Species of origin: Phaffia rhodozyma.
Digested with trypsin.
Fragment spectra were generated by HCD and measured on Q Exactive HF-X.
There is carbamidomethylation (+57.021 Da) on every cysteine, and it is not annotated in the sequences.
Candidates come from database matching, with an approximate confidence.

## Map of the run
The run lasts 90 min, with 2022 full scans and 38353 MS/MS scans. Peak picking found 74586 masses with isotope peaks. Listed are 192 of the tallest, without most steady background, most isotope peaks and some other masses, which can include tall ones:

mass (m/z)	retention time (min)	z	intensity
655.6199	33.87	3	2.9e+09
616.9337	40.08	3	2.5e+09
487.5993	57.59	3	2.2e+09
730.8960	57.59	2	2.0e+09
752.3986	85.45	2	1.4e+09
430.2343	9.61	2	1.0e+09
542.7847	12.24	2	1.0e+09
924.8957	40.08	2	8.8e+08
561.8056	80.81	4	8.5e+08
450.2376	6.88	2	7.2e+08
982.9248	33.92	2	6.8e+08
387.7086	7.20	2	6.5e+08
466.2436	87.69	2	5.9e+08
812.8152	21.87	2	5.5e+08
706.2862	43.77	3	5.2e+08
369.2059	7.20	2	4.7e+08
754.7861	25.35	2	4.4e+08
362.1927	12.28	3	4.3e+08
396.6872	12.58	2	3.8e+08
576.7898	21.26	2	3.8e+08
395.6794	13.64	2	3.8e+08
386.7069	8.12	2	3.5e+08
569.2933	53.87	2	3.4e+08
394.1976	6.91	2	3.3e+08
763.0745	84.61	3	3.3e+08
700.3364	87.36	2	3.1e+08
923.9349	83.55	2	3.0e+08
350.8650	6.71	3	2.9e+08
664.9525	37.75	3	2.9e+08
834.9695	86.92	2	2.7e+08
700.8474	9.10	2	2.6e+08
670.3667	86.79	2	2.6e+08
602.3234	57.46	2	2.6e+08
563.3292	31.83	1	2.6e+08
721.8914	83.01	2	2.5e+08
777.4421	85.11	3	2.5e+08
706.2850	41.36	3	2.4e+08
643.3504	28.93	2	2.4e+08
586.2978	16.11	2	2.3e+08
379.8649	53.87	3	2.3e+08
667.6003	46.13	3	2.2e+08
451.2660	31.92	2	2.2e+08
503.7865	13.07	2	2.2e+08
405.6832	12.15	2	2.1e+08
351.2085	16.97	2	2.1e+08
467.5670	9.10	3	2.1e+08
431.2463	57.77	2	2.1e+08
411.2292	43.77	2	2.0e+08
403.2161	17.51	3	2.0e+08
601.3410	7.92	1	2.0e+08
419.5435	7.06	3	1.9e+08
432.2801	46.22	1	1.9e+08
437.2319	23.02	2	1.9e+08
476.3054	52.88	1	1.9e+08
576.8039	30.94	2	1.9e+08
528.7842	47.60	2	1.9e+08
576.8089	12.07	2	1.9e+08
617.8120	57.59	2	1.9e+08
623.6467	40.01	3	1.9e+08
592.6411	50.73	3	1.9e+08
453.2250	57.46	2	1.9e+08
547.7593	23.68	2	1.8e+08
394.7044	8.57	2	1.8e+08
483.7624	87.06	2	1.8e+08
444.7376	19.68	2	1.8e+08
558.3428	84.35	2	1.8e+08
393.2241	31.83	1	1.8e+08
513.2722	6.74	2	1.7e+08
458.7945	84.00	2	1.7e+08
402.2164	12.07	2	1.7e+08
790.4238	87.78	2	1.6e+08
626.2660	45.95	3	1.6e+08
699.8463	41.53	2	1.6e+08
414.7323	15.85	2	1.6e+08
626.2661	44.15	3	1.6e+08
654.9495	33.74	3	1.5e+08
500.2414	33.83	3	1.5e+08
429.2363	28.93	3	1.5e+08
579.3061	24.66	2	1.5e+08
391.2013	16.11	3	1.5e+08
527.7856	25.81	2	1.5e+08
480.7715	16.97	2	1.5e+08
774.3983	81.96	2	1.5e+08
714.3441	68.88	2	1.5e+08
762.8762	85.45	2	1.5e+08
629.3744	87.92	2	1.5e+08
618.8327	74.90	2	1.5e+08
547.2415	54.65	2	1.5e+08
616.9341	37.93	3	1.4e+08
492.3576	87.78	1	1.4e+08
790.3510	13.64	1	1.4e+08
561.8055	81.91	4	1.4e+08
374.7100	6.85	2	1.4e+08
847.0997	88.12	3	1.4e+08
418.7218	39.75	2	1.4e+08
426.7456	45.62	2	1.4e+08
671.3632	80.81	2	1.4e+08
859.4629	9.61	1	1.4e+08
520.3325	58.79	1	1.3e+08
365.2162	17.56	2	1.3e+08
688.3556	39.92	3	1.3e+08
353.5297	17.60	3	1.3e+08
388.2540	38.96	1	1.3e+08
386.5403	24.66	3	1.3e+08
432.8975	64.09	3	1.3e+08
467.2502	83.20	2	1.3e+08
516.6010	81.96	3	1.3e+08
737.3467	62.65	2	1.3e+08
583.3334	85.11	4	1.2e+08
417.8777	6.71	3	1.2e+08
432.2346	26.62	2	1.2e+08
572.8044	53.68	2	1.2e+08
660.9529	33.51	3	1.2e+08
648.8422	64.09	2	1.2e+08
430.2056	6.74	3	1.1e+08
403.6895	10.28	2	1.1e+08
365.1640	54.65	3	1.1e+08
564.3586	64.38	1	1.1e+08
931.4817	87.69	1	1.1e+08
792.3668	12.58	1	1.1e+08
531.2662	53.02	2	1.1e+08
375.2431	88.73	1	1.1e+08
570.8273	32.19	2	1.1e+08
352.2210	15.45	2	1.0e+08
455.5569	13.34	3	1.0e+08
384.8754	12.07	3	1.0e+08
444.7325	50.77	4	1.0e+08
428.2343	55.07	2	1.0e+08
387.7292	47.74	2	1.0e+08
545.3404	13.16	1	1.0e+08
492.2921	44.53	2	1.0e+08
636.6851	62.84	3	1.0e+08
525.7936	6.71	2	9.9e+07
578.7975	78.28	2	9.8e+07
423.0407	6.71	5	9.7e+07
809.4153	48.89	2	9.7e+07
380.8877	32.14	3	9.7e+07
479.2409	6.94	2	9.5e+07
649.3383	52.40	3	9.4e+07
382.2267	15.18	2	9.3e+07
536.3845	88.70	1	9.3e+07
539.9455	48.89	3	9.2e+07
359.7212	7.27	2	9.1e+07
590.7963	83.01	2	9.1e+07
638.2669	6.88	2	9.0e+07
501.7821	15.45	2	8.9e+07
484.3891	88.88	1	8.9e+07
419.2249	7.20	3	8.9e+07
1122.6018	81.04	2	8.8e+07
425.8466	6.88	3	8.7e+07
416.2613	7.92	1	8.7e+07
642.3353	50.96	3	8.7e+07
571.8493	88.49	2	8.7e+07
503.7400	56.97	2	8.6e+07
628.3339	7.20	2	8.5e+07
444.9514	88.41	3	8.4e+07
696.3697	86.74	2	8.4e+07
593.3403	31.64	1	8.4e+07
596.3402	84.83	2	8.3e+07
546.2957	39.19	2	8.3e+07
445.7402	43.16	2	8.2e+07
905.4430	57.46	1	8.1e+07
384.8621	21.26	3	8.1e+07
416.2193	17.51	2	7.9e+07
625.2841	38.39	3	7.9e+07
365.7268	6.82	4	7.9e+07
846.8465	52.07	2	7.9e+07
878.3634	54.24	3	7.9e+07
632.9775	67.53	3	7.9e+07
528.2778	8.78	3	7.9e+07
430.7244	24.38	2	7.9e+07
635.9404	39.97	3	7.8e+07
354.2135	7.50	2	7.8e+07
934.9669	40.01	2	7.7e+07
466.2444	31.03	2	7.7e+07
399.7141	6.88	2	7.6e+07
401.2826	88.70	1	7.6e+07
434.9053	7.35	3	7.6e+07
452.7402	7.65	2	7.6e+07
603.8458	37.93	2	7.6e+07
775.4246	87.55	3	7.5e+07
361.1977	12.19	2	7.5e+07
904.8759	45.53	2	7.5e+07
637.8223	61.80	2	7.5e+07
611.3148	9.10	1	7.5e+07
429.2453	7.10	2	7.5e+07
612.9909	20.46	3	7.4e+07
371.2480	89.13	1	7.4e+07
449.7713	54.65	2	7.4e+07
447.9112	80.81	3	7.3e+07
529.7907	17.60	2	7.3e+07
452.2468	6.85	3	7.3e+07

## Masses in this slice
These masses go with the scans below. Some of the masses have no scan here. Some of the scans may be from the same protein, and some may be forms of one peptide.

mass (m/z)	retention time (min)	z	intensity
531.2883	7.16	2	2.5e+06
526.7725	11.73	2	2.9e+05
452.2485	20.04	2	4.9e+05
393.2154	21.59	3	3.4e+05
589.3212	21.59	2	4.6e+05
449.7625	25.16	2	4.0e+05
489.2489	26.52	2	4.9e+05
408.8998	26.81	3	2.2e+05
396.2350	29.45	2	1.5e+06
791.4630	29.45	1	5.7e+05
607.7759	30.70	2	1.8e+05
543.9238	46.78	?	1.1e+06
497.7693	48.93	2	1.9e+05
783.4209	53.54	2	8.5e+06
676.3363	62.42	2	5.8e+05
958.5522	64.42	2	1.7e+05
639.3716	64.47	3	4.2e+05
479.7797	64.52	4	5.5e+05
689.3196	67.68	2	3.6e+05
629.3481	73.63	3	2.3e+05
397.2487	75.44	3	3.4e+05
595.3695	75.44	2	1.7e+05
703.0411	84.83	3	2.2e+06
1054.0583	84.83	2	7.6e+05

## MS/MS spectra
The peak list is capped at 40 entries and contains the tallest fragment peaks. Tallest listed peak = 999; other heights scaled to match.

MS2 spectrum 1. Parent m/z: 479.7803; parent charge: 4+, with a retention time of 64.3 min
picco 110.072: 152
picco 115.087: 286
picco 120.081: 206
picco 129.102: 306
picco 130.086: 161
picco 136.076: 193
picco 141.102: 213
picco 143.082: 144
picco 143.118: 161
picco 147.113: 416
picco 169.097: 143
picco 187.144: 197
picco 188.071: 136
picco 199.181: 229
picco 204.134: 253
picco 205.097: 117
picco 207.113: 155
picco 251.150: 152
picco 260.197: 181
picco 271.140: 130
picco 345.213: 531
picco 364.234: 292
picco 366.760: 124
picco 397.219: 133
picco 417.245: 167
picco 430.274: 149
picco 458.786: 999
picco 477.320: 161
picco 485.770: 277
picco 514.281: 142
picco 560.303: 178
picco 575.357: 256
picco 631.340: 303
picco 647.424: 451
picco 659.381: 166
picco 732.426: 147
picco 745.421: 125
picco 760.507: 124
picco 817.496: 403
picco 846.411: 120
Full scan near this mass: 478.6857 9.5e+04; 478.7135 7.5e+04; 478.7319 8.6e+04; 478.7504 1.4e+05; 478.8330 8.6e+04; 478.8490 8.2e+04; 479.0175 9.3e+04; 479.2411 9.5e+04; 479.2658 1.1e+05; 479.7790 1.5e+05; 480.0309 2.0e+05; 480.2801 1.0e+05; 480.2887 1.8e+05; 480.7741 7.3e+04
Fragment matches:
mz,ion
147.113,y1
345.213,y3
560.303,y5
631.340,y6
485.770,y8++
514.281,y9++
364.234,b3
477.320,b4
647.424,b6
760.507,b7
129.102,y1-H2O
130.086,y1-NH3
199.181,a2
397.219,int(GPK(+114.04))
110.072,immonium H
Possible peptides:
1. ILHLLGIEGPK(+114.04)ASQPTK (high)

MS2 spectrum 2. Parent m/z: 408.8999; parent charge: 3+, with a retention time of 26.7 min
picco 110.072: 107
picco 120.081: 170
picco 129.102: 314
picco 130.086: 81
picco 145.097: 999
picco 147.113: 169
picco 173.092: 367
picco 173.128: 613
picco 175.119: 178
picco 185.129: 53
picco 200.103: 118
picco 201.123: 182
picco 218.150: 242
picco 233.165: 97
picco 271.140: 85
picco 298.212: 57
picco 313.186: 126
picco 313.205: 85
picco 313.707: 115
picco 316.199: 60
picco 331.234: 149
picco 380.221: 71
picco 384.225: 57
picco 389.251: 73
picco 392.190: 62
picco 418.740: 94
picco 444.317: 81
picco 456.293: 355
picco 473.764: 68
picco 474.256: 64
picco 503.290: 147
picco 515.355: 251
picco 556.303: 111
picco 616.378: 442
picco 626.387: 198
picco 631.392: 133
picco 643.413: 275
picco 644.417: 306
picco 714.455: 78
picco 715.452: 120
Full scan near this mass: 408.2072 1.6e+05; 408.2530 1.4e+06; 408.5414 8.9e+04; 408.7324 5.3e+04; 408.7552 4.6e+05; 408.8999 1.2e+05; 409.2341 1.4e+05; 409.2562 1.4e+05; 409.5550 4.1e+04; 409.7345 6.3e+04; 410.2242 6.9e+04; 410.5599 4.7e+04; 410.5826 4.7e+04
Fragment matches:
mz,ion
175.119,y1
456.293,y4
418.740,y7++
556.303,y9++
473.764,y8-H2O++
474.256,y8-NH3++
233.165,a2
110.072,immonium H
120.081,immonium F
Possible peptides:
1. LFQHKDPALR (fairly high)
Further peaks fit a co-eluting peptide: TAQALLAK (2+, m/z 408.25): y1 147.113, b2 173.092, y2 218.150, y3 331.234, y4 444.317, y5 515.355, y6 643.413, y7 714.455

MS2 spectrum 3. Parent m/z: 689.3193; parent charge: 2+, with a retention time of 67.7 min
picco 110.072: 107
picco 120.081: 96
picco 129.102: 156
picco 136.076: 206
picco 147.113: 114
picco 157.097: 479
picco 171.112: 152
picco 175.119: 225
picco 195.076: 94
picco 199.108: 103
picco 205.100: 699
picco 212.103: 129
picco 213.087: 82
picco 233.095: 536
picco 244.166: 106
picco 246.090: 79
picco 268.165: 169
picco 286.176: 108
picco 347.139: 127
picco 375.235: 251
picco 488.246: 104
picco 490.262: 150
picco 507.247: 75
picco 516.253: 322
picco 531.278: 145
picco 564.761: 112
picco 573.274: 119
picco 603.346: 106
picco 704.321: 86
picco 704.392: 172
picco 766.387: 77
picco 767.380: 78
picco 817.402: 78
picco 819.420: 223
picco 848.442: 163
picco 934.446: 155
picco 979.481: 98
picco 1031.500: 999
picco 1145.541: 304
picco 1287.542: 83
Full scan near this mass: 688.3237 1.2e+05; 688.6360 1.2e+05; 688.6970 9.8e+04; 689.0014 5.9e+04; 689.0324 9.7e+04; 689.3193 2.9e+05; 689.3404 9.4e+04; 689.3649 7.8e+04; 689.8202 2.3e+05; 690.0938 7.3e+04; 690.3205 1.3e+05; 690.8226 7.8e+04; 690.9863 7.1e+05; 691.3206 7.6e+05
Fragment matches:
mz,ion
175.119,y1
375.235,y3
490.262,y4
603.346,y5
704.392,y6
819.420,y7
934.446,y8
1031.500,y9
516.253,y9++
1145.541,y10
573.274,y10++
233.095,b2
347.139,b3
507.247,y9-H2O++
564.761,y10-NH3++
205.100,a2
212.103,int(NP)
213.087,int(PD)
246.090,int(MN)
Possible peptides:
1. TMNPDDTLDSLR (high)

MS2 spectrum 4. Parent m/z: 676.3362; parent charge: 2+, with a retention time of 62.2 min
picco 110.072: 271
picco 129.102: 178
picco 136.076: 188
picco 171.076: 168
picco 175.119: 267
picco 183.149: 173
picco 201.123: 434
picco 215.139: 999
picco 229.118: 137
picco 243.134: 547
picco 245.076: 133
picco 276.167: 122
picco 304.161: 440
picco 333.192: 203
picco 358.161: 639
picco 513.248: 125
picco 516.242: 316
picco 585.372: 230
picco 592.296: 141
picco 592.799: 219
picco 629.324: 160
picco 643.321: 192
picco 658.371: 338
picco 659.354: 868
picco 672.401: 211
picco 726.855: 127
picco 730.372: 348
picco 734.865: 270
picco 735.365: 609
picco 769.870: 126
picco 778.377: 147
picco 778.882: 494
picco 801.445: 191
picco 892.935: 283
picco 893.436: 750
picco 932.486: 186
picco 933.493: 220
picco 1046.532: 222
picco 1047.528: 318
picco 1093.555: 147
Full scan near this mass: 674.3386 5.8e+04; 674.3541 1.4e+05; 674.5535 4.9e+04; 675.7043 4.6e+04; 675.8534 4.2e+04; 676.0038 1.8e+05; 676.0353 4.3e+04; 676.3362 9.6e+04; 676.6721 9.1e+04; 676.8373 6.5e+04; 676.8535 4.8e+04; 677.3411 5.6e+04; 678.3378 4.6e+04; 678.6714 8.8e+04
Fragment matches: none made
Possible peptides: unknown
Part of the spectrum fits: LEDISPSTHNMESPIVTR (3+, m/z 676.00): y1 175.119, b2 243.134, y2 276.167, b3 358.161, y5 585.372, y6 672.401, y7 801.445, y8 932.486, y9 1046.532

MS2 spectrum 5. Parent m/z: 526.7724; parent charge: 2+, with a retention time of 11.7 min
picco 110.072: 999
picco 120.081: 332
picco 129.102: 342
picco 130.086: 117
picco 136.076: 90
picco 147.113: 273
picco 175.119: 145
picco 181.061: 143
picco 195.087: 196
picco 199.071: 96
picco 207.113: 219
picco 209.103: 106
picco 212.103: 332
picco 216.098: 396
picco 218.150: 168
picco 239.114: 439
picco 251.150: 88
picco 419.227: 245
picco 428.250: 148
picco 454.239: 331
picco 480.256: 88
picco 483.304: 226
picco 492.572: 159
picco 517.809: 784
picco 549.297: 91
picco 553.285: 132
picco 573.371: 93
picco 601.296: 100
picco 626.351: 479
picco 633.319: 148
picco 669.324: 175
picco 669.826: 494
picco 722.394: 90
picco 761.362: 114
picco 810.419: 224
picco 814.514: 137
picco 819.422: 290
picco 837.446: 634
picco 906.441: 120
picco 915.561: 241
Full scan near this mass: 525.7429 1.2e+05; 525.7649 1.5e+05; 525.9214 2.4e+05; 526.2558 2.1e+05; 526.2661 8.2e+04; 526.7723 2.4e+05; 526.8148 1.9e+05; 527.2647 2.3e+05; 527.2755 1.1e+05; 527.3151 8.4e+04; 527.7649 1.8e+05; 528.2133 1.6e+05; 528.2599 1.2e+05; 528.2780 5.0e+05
Fragment matches:
mz,ion
147.113,y1
428.250,y4
626.351,y6
837.446,y8
419.227,y8++
216.098,b2
129.102,y1-H2O
130.086,y1-NH3
199.071,b2-NH3
Possible peptides:
1. SQPNPTPSPK (fairly high)

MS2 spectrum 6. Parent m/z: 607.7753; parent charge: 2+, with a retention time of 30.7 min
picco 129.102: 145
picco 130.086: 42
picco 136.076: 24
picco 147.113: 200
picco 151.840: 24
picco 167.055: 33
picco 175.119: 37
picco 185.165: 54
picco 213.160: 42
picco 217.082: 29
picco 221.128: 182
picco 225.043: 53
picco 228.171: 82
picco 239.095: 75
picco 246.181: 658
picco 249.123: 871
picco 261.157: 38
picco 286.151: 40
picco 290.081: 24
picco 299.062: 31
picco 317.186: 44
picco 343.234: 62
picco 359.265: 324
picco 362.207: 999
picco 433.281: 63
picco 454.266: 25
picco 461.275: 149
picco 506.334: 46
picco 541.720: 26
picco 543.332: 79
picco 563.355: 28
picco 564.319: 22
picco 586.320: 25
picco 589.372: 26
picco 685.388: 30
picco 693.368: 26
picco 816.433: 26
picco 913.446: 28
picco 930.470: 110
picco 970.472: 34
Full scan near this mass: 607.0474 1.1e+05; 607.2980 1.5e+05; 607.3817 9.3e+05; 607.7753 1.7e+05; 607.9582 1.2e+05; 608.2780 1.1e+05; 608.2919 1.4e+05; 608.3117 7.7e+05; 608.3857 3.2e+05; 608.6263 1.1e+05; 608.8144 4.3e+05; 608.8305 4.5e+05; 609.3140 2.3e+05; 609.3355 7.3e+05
Fragment matches:
mz,ion
175.119,y1
564.319,y3
693.368,y4
913.446,y6
970.472,y7
217.082,a2
136.076,immonium Y
Possible peptides:
1. DEGGYEFK(+114.04)R (fairly high)

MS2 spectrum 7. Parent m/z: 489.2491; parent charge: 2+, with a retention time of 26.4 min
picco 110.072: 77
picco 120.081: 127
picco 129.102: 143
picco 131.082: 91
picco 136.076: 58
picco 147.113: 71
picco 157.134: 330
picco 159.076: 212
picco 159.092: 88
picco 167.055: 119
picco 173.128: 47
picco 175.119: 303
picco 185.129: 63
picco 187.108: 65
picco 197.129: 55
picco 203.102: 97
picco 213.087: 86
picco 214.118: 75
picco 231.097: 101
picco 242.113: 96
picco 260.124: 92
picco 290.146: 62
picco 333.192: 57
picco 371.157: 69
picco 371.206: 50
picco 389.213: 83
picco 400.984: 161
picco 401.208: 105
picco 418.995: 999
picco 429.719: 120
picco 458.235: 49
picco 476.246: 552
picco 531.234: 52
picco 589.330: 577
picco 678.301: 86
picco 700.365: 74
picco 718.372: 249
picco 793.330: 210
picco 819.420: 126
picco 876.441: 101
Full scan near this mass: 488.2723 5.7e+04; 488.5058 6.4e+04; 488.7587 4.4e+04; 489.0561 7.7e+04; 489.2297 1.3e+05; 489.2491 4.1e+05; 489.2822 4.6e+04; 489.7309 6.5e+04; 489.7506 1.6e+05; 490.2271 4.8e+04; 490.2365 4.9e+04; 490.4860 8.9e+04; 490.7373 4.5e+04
Fragment matches:
mz,ion
175.119,y1
290.146,y2
389.213,y3
476.246,y4
589.330,y5
718.372,y6
819.420,y7
876.441,y8
159.076,b2
260.124,b3
371.206,y3-H2O
458.235,y4-H2O
700.365,y6-H2O
401.208,y7-H2O++
429.719,y8-H2O++
242.113,b3-H2O
371.157,b4-H2O
131.082,a2
187.108,int(SV)
203.102,int(TE-CO)
213.087,int(TE-H2O)
231.097,int(TE)
Possible peptides:
1. TGTELSVDR (high)

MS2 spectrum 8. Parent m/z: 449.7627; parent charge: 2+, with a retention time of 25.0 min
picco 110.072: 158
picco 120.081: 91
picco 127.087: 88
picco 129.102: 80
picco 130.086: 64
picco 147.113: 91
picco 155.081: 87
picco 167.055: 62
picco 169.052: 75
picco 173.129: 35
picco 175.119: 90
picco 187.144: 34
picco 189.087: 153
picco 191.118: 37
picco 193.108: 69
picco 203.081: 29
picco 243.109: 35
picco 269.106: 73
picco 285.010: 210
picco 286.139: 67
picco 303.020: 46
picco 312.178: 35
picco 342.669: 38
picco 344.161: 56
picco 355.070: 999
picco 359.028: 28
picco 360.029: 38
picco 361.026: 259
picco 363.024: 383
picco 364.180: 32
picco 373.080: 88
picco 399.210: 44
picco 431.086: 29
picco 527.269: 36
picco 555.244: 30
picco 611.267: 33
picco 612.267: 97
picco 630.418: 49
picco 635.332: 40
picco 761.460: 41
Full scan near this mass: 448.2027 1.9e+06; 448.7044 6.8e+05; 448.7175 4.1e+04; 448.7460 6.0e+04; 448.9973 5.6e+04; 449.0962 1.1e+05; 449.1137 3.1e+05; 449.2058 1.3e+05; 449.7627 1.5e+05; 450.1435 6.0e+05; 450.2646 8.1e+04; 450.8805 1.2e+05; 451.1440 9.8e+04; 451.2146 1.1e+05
Fragment matches:
mz,ion
147.113,y1
630.418,y6
761.460,y7
269.106,b2
129.102,y1-H2O
130.086,y1-NH3
364.180,b3-H2O
635.332,b6-H2O
110.072,immonium H
Possible peptides:
1. HMLVATVK (fairly high)

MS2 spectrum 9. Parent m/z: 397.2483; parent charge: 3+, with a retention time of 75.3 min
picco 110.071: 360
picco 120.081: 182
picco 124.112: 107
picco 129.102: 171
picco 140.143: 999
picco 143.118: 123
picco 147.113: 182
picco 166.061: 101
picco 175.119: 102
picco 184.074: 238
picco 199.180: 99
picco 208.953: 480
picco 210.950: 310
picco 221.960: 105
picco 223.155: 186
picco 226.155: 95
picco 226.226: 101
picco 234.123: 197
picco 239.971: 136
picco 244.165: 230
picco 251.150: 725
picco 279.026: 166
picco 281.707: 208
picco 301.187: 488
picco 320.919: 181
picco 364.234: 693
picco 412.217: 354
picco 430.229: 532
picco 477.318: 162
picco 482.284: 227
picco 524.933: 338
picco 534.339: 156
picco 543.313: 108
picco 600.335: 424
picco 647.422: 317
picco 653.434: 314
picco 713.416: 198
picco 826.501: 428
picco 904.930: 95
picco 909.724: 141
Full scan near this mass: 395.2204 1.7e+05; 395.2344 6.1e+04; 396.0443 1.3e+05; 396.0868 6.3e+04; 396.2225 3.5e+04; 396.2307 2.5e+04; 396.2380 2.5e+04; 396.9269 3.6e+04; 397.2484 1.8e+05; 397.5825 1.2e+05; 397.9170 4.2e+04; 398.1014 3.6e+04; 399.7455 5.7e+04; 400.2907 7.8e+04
Compared with scan 1, this peptide measures about 726.37 Da lighter. Shared peaks include that scan's b3, b4, b6 and y1.
Fragment matches:
mz,ion
147.113,y1
244.165,y2
301.187,y3
430.229,y4
543.313,y5
600.335,y6
713.416,y7
826.501,y8
482.284,y9++
364.234,b3
477.318,b4
647.422,b6
129.102,y1-H2O
226.155,y2-H2O
412.217,y4-H2O
199.180,a2
223.155,int(LH-CO)
251.150,int(LH)
110.071,immonium H
Possible peptides:
1. ILHLLGIEGPK (high)

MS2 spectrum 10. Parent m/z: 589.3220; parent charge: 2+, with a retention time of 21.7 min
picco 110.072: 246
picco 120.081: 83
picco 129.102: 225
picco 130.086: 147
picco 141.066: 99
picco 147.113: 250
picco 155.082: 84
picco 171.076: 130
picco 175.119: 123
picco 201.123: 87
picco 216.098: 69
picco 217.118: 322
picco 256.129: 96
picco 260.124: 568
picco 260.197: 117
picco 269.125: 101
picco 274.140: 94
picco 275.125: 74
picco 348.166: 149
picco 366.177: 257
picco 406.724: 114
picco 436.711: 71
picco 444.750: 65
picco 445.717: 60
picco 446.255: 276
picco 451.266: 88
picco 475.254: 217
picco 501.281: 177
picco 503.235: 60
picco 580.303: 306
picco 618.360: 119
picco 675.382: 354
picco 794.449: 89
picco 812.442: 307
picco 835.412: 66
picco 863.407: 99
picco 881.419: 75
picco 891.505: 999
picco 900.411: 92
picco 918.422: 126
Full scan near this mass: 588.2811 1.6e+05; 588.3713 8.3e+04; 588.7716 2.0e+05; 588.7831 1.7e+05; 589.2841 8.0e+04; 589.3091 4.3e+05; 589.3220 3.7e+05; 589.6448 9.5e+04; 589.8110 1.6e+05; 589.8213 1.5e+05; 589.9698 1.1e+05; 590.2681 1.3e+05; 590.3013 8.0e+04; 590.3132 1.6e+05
Fragment matches:
mz,ion
175.119,y1
451.266,y3
794.449,y5
891.505,y6
446.255,y6++
445.717,b7++
501.281,y7-H2O++
141.066,b2-H2O
269.125,b3-H2O
366.177,b4-H2O
436.711,b7-H2O++
Possible peptides:
1. ASQPTK(+114.04)YIR (high)

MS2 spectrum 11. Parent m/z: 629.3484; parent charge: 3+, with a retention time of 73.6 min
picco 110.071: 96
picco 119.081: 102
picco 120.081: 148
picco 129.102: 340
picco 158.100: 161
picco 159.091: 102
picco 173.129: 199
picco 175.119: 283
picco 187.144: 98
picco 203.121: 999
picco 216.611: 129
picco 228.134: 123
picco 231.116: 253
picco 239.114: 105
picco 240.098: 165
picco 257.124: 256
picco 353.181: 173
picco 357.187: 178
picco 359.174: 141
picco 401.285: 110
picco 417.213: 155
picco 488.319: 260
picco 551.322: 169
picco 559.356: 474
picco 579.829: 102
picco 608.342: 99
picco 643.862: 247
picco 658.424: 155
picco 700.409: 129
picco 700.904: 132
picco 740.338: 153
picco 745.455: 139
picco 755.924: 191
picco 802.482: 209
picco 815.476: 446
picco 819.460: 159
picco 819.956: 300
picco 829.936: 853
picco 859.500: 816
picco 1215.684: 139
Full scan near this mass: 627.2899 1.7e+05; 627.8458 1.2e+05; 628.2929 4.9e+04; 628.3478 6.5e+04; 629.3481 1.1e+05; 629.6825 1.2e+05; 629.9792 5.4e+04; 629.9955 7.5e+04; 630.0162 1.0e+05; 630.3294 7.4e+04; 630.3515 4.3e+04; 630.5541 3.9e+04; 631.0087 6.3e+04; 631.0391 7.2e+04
Fragment matches:
mz,ion
175.119,y1
401.285,y3
488.319,y4
559.356,y5
658.424,y6
745.455,y7
802.482,y8
859.500,y9
551.322,y10++
579.829,y11++
1215.684,y12
608.342,y12++
643.862,y13++
700.409,y14++
231.116,b2
359.174,b3
755.924,y15-NH3++
819.460,y16-H2O++
819.956,y16-NH3++
203.121,a2
228.134,int(VQ)
257.124,int(QQ)
357.187,int(GGK(+114.04))
700.904,y14++ isotope
Possible peptides:
1. MVQQLAGGK(+114.04)GGSVASLLR (high)

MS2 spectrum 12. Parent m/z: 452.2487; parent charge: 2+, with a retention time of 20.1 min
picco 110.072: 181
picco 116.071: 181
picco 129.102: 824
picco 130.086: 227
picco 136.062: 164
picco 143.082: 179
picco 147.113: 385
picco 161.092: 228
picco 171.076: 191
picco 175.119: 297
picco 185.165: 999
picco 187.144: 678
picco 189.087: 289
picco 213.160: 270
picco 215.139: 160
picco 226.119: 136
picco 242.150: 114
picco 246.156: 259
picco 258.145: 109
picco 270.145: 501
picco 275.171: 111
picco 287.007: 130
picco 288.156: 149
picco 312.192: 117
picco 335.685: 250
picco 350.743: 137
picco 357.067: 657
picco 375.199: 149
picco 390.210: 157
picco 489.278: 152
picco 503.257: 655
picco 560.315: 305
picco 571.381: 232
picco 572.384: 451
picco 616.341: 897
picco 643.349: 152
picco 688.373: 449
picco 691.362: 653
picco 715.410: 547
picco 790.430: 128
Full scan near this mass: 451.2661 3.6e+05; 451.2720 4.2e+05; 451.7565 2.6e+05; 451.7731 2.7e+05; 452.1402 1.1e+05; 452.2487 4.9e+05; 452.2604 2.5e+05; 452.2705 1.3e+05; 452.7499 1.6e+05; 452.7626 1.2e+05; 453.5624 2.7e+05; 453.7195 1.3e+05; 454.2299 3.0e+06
Fragment matches:
mz,ion
175.119,y1
246.156,y2
375.199,y3
503.257,y4
616.341,y5
715.410,y6
189.087,b2
288.156,b3
171.076,b2-H2O
270.145,b3-H2O
161.092,a2
Possible peptides:
1. STVIQEAR (high)

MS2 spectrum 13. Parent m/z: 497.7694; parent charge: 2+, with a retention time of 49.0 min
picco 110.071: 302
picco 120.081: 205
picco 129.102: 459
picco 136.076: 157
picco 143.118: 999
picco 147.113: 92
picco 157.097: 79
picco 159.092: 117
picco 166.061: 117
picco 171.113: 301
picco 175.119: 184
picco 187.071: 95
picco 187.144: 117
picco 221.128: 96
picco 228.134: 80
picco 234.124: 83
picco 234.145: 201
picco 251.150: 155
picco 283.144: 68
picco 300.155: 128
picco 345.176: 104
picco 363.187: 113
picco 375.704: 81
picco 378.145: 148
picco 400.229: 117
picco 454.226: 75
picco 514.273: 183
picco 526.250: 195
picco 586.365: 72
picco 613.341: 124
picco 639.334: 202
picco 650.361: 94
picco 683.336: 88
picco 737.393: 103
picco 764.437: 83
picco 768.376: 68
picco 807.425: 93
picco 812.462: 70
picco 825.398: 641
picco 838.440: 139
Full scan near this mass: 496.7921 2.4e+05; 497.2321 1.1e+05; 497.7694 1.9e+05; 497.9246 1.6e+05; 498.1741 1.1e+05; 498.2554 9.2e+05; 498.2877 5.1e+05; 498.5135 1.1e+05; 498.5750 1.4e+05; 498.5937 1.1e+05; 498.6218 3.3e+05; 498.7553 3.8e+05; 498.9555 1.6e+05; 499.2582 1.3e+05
Fragment matches:
mz,ion
175.119,y1
650.361,y5
737.393,y6
838.440,y7
157.097,b2
345.176,b4
129.102,a2
120.081,immonium F
Possible peptides:
1. GVTSSQLFR (medium)

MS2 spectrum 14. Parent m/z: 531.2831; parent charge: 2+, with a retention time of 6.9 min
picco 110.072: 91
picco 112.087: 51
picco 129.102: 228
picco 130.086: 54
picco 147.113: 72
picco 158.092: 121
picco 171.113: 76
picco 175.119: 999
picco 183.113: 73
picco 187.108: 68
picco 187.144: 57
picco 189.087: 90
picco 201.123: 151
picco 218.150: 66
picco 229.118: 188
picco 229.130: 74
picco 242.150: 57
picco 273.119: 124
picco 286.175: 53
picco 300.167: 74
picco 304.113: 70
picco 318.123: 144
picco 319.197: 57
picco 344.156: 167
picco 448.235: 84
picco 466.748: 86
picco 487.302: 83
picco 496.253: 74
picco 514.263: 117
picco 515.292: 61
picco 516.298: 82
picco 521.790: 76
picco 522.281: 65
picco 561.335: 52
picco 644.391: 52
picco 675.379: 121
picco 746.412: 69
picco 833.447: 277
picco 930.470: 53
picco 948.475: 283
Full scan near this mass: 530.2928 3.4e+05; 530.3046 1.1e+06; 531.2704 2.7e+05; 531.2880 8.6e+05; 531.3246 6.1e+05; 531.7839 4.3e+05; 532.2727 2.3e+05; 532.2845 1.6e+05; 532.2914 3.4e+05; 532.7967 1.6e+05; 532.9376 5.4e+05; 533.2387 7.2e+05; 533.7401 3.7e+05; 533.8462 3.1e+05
Fragment matches:
mz,ion
147.113,y1
218.150,y2
319.197,y3
561.335,y4
675.379,y5
746.412,y6
833.447,y7
948.475,y8
229.118,b2
129.102,y1-H2O
130.086,y1-NH3
930.470,y8-H2O
201.123,a2
522.281,prec-H2O++
273.119,int(SAN)
Possible peptides:
1. IDSANK(+114.04)TAK (high)

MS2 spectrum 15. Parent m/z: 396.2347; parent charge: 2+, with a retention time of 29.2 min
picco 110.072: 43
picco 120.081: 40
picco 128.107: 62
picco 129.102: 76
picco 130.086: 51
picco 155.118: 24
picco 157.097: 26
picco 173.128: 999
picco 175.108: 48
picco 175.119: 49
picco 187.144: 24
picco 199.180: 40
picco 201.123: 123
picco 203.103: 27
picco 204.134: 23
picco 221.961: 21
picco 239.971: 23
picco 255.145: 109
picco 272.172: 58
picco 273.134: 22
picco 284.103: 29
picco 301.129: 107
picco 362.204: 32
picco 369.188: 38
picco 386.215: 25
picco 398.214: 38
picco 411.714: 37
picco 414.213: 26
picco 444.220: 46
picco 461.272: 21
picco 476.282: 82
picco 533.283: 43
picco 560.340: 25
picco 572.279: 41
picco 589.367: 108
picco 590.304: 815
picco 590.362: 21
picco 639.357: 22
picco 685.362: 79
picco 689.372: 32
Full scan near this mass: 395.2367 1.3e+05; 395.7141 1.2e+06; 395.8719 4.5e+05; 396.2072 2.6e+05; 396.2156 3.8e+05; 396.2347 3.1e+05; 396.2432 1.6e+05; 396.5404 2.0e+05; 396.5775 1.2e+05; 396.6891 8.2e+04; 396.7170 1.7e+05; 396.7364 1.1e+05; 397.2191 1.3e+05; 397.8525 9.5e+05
Fragment matches:
mz,ion
175.119,y1
476.282,y4
589.367,y5
203.103,b2
175.108,a2
Possible peptides:
1. TTLSTLR (fairly high)
Further peaks fit a co-eluting peptide: TVGFNPR (2+, m/z 395.71): b2 201.123, y2 272.172, y3 386.215, y4 533.283, y5 590.304, y6 689.372

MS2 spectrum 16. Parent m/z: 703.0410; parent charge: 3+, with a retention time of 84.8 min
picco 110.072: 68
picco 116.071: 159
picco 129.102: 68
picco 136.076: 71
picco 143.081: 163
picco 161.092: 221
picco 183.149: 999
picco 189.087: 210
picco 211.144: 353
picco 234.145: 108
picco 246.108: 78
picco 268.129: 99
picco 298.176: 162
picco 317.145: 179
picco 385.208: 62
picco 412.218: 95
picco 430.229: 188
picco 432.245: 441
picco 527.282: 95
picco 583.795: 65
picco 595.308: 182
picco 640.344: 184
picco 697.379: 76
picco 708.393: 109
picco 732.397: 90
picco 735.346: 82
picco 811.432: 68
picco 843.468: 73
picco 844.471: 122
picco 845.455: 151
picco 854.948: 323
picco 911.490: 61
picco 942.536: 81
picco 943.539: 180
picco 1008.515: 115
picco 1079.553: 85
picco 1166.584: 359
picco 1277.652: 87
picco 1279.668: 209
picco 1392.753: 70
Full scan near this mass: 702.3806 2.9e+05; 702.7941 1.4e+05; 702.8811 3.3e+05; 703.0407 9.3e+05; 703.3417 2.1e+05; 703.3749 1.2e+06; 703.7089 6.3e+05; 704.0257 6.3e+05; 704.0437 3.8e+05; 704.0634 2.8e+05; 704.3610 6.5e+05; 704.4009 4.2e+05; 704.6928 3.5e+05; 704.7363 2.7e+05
Fragment matches:
mz,ion
234.145,y2
432.245,y4
595.308,y5
708.393,y6
845.455,y7
1008.515,y8
1079.553,y9
1166.584,y10
583.795,y10++
1279.668,y11
640.344,y11++
1392.753,y12
732.397,y13++
811.432,y15++
854.948,y16++
911.490,y17++
189.087,b2
129.102,y1-H2O
268.129,b3-H2O
161.092,a2
143.081,int(AA)
183.149,int(PI-CO)
211.144,int(PI)
246.108,int(SSA)
298.176,int(PIS)
317.145,int(SSAA)
385.208,int(PISS)
527.282,int(PISSAA)
110.072,immonium H
136.076,immonium Y
Possible peptides:
1. STPISSAALISAYHLYPTSK (high)

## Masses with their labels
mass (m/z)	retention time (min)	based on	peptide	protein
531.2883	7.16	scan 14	IDSANK(+114.04)TAK	BCL2-associated athanogene-like proteins and related BAG family chaperone regulators (A0A0F7SHD4)
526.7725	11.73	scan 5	SQPNPTPSPK	Crossover junction endonuclease MUS81 (A0A0F7SL44)
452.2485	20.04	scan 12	STVIQEAR	Coatomer subunit gamma (A0A0F7SHC2)
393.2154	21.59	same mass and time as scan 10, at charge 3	ASQPTK(+114.04)YIR	Coatomer subunit gamma (A0A0F7SHC2)
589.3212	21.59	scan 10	ASQPTK(+114.04)YIR	Coatomer subunit gamma (A0A0F7SHC2)
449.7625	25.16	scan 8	HMLVATVK	Crossover junction endonuclease MUS81 (A0A0F7SL44)
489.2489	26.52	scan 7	TGTELSVDR	Coatomer subunit gamma (A0A0F7SHC2)
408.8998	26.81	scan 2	LFQHKDPALR	Coatomer subunit gamma (A0A0F7SHC2)
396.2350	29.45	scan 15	TTLSTLR	BCL2-associated athanogene-like proteins and related BAG family chaperone regulators (A0A0F7SHD4)
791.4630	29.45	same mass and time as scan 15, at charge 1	TTLSTLR	BCL2-associated athanogene-like proteins and related BAG family chaperone regulators (A0A0F7SHD4)
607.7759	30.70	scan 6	DEGGYEFK(+114.04)R	Coatomer subunit gamma (A0A0F7SHC2)
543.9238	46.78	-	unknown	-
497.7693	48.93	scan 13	GVTSSQLFR (uncertain)	Coatomer subunit gamma (A0A0F7SHC2), if the peptide is right
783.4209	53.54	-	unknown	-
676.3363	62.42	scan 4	unknown	-
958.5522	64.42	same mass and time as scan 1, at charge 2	ILHLLGIEGPK(+114.04)ASQPTK	Coatomer subunit gamma (A0A0F7SHC2)
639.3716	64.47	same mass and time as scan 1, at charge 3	ILHLLGIEGPK(+114.04)ASQPTK	Coatomer subunit gamma (A0A0F7SHC2)
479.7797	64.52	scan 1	ILHLLGIEGPK(+114.04)ASQPTK	Coatomer subunit gamma (A0A0F7SHC2)
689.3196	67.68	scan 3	TMNPDDTLDSLR	Crossover junction endonuclease MUS81 (A0A0F7SL44)
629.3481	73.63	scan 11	MVQQLAGGK(+114.04)GGSVASLLR	Coatomer subunit gamma (A0A0F7SHC2)
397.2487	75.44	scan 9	ILHLLGIEGPK	Coatomer subunit gamma (A0A0F7SHC2)
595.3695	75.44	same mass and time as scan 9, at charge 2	ILHLLGIEGPK	Coatomer subunit gamma (A0A0F7SHC2)
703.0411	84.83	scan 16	STPISSAALISAYHLYPTSK	Coatomer subunit gamma (A0A0F7SHC2)
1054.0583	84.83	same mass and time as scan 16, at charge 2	STPISSAALISAYHLYPTSK	Coatomer subunit gamma (A0A0F7SHC2)

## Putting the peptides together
- Scans 1, 2, 6, 7, 9, 10, 11, 12 and 16: 9 peptides of Coatomer subunit gamma (A0A0F7SHC2, Phaffia rhodozyma). These scans cover residues 17-24, 68-77, 145-164, 241-258, 384-392, 440-448 and 488-507 of its 926 residues. Scan 13 may belong here too.
- Scans 3, 5 and 8: 3 peptides of Crossover junction endonuclease MUS81 (A0A0F7SL44, Phaffia rhodozyma). These scans cover residues 211-222, 341-350 and 383-390 of its 416 residues.
- Scans 14 and 15: 2 peptides of BCL2-associated athanogene-like proteins and related BAG family chaperone regulators (A0A0F7SHD4, Phaffia rhodozyma). These scans cover residues 46-52 and 221-229 of its 235 residues.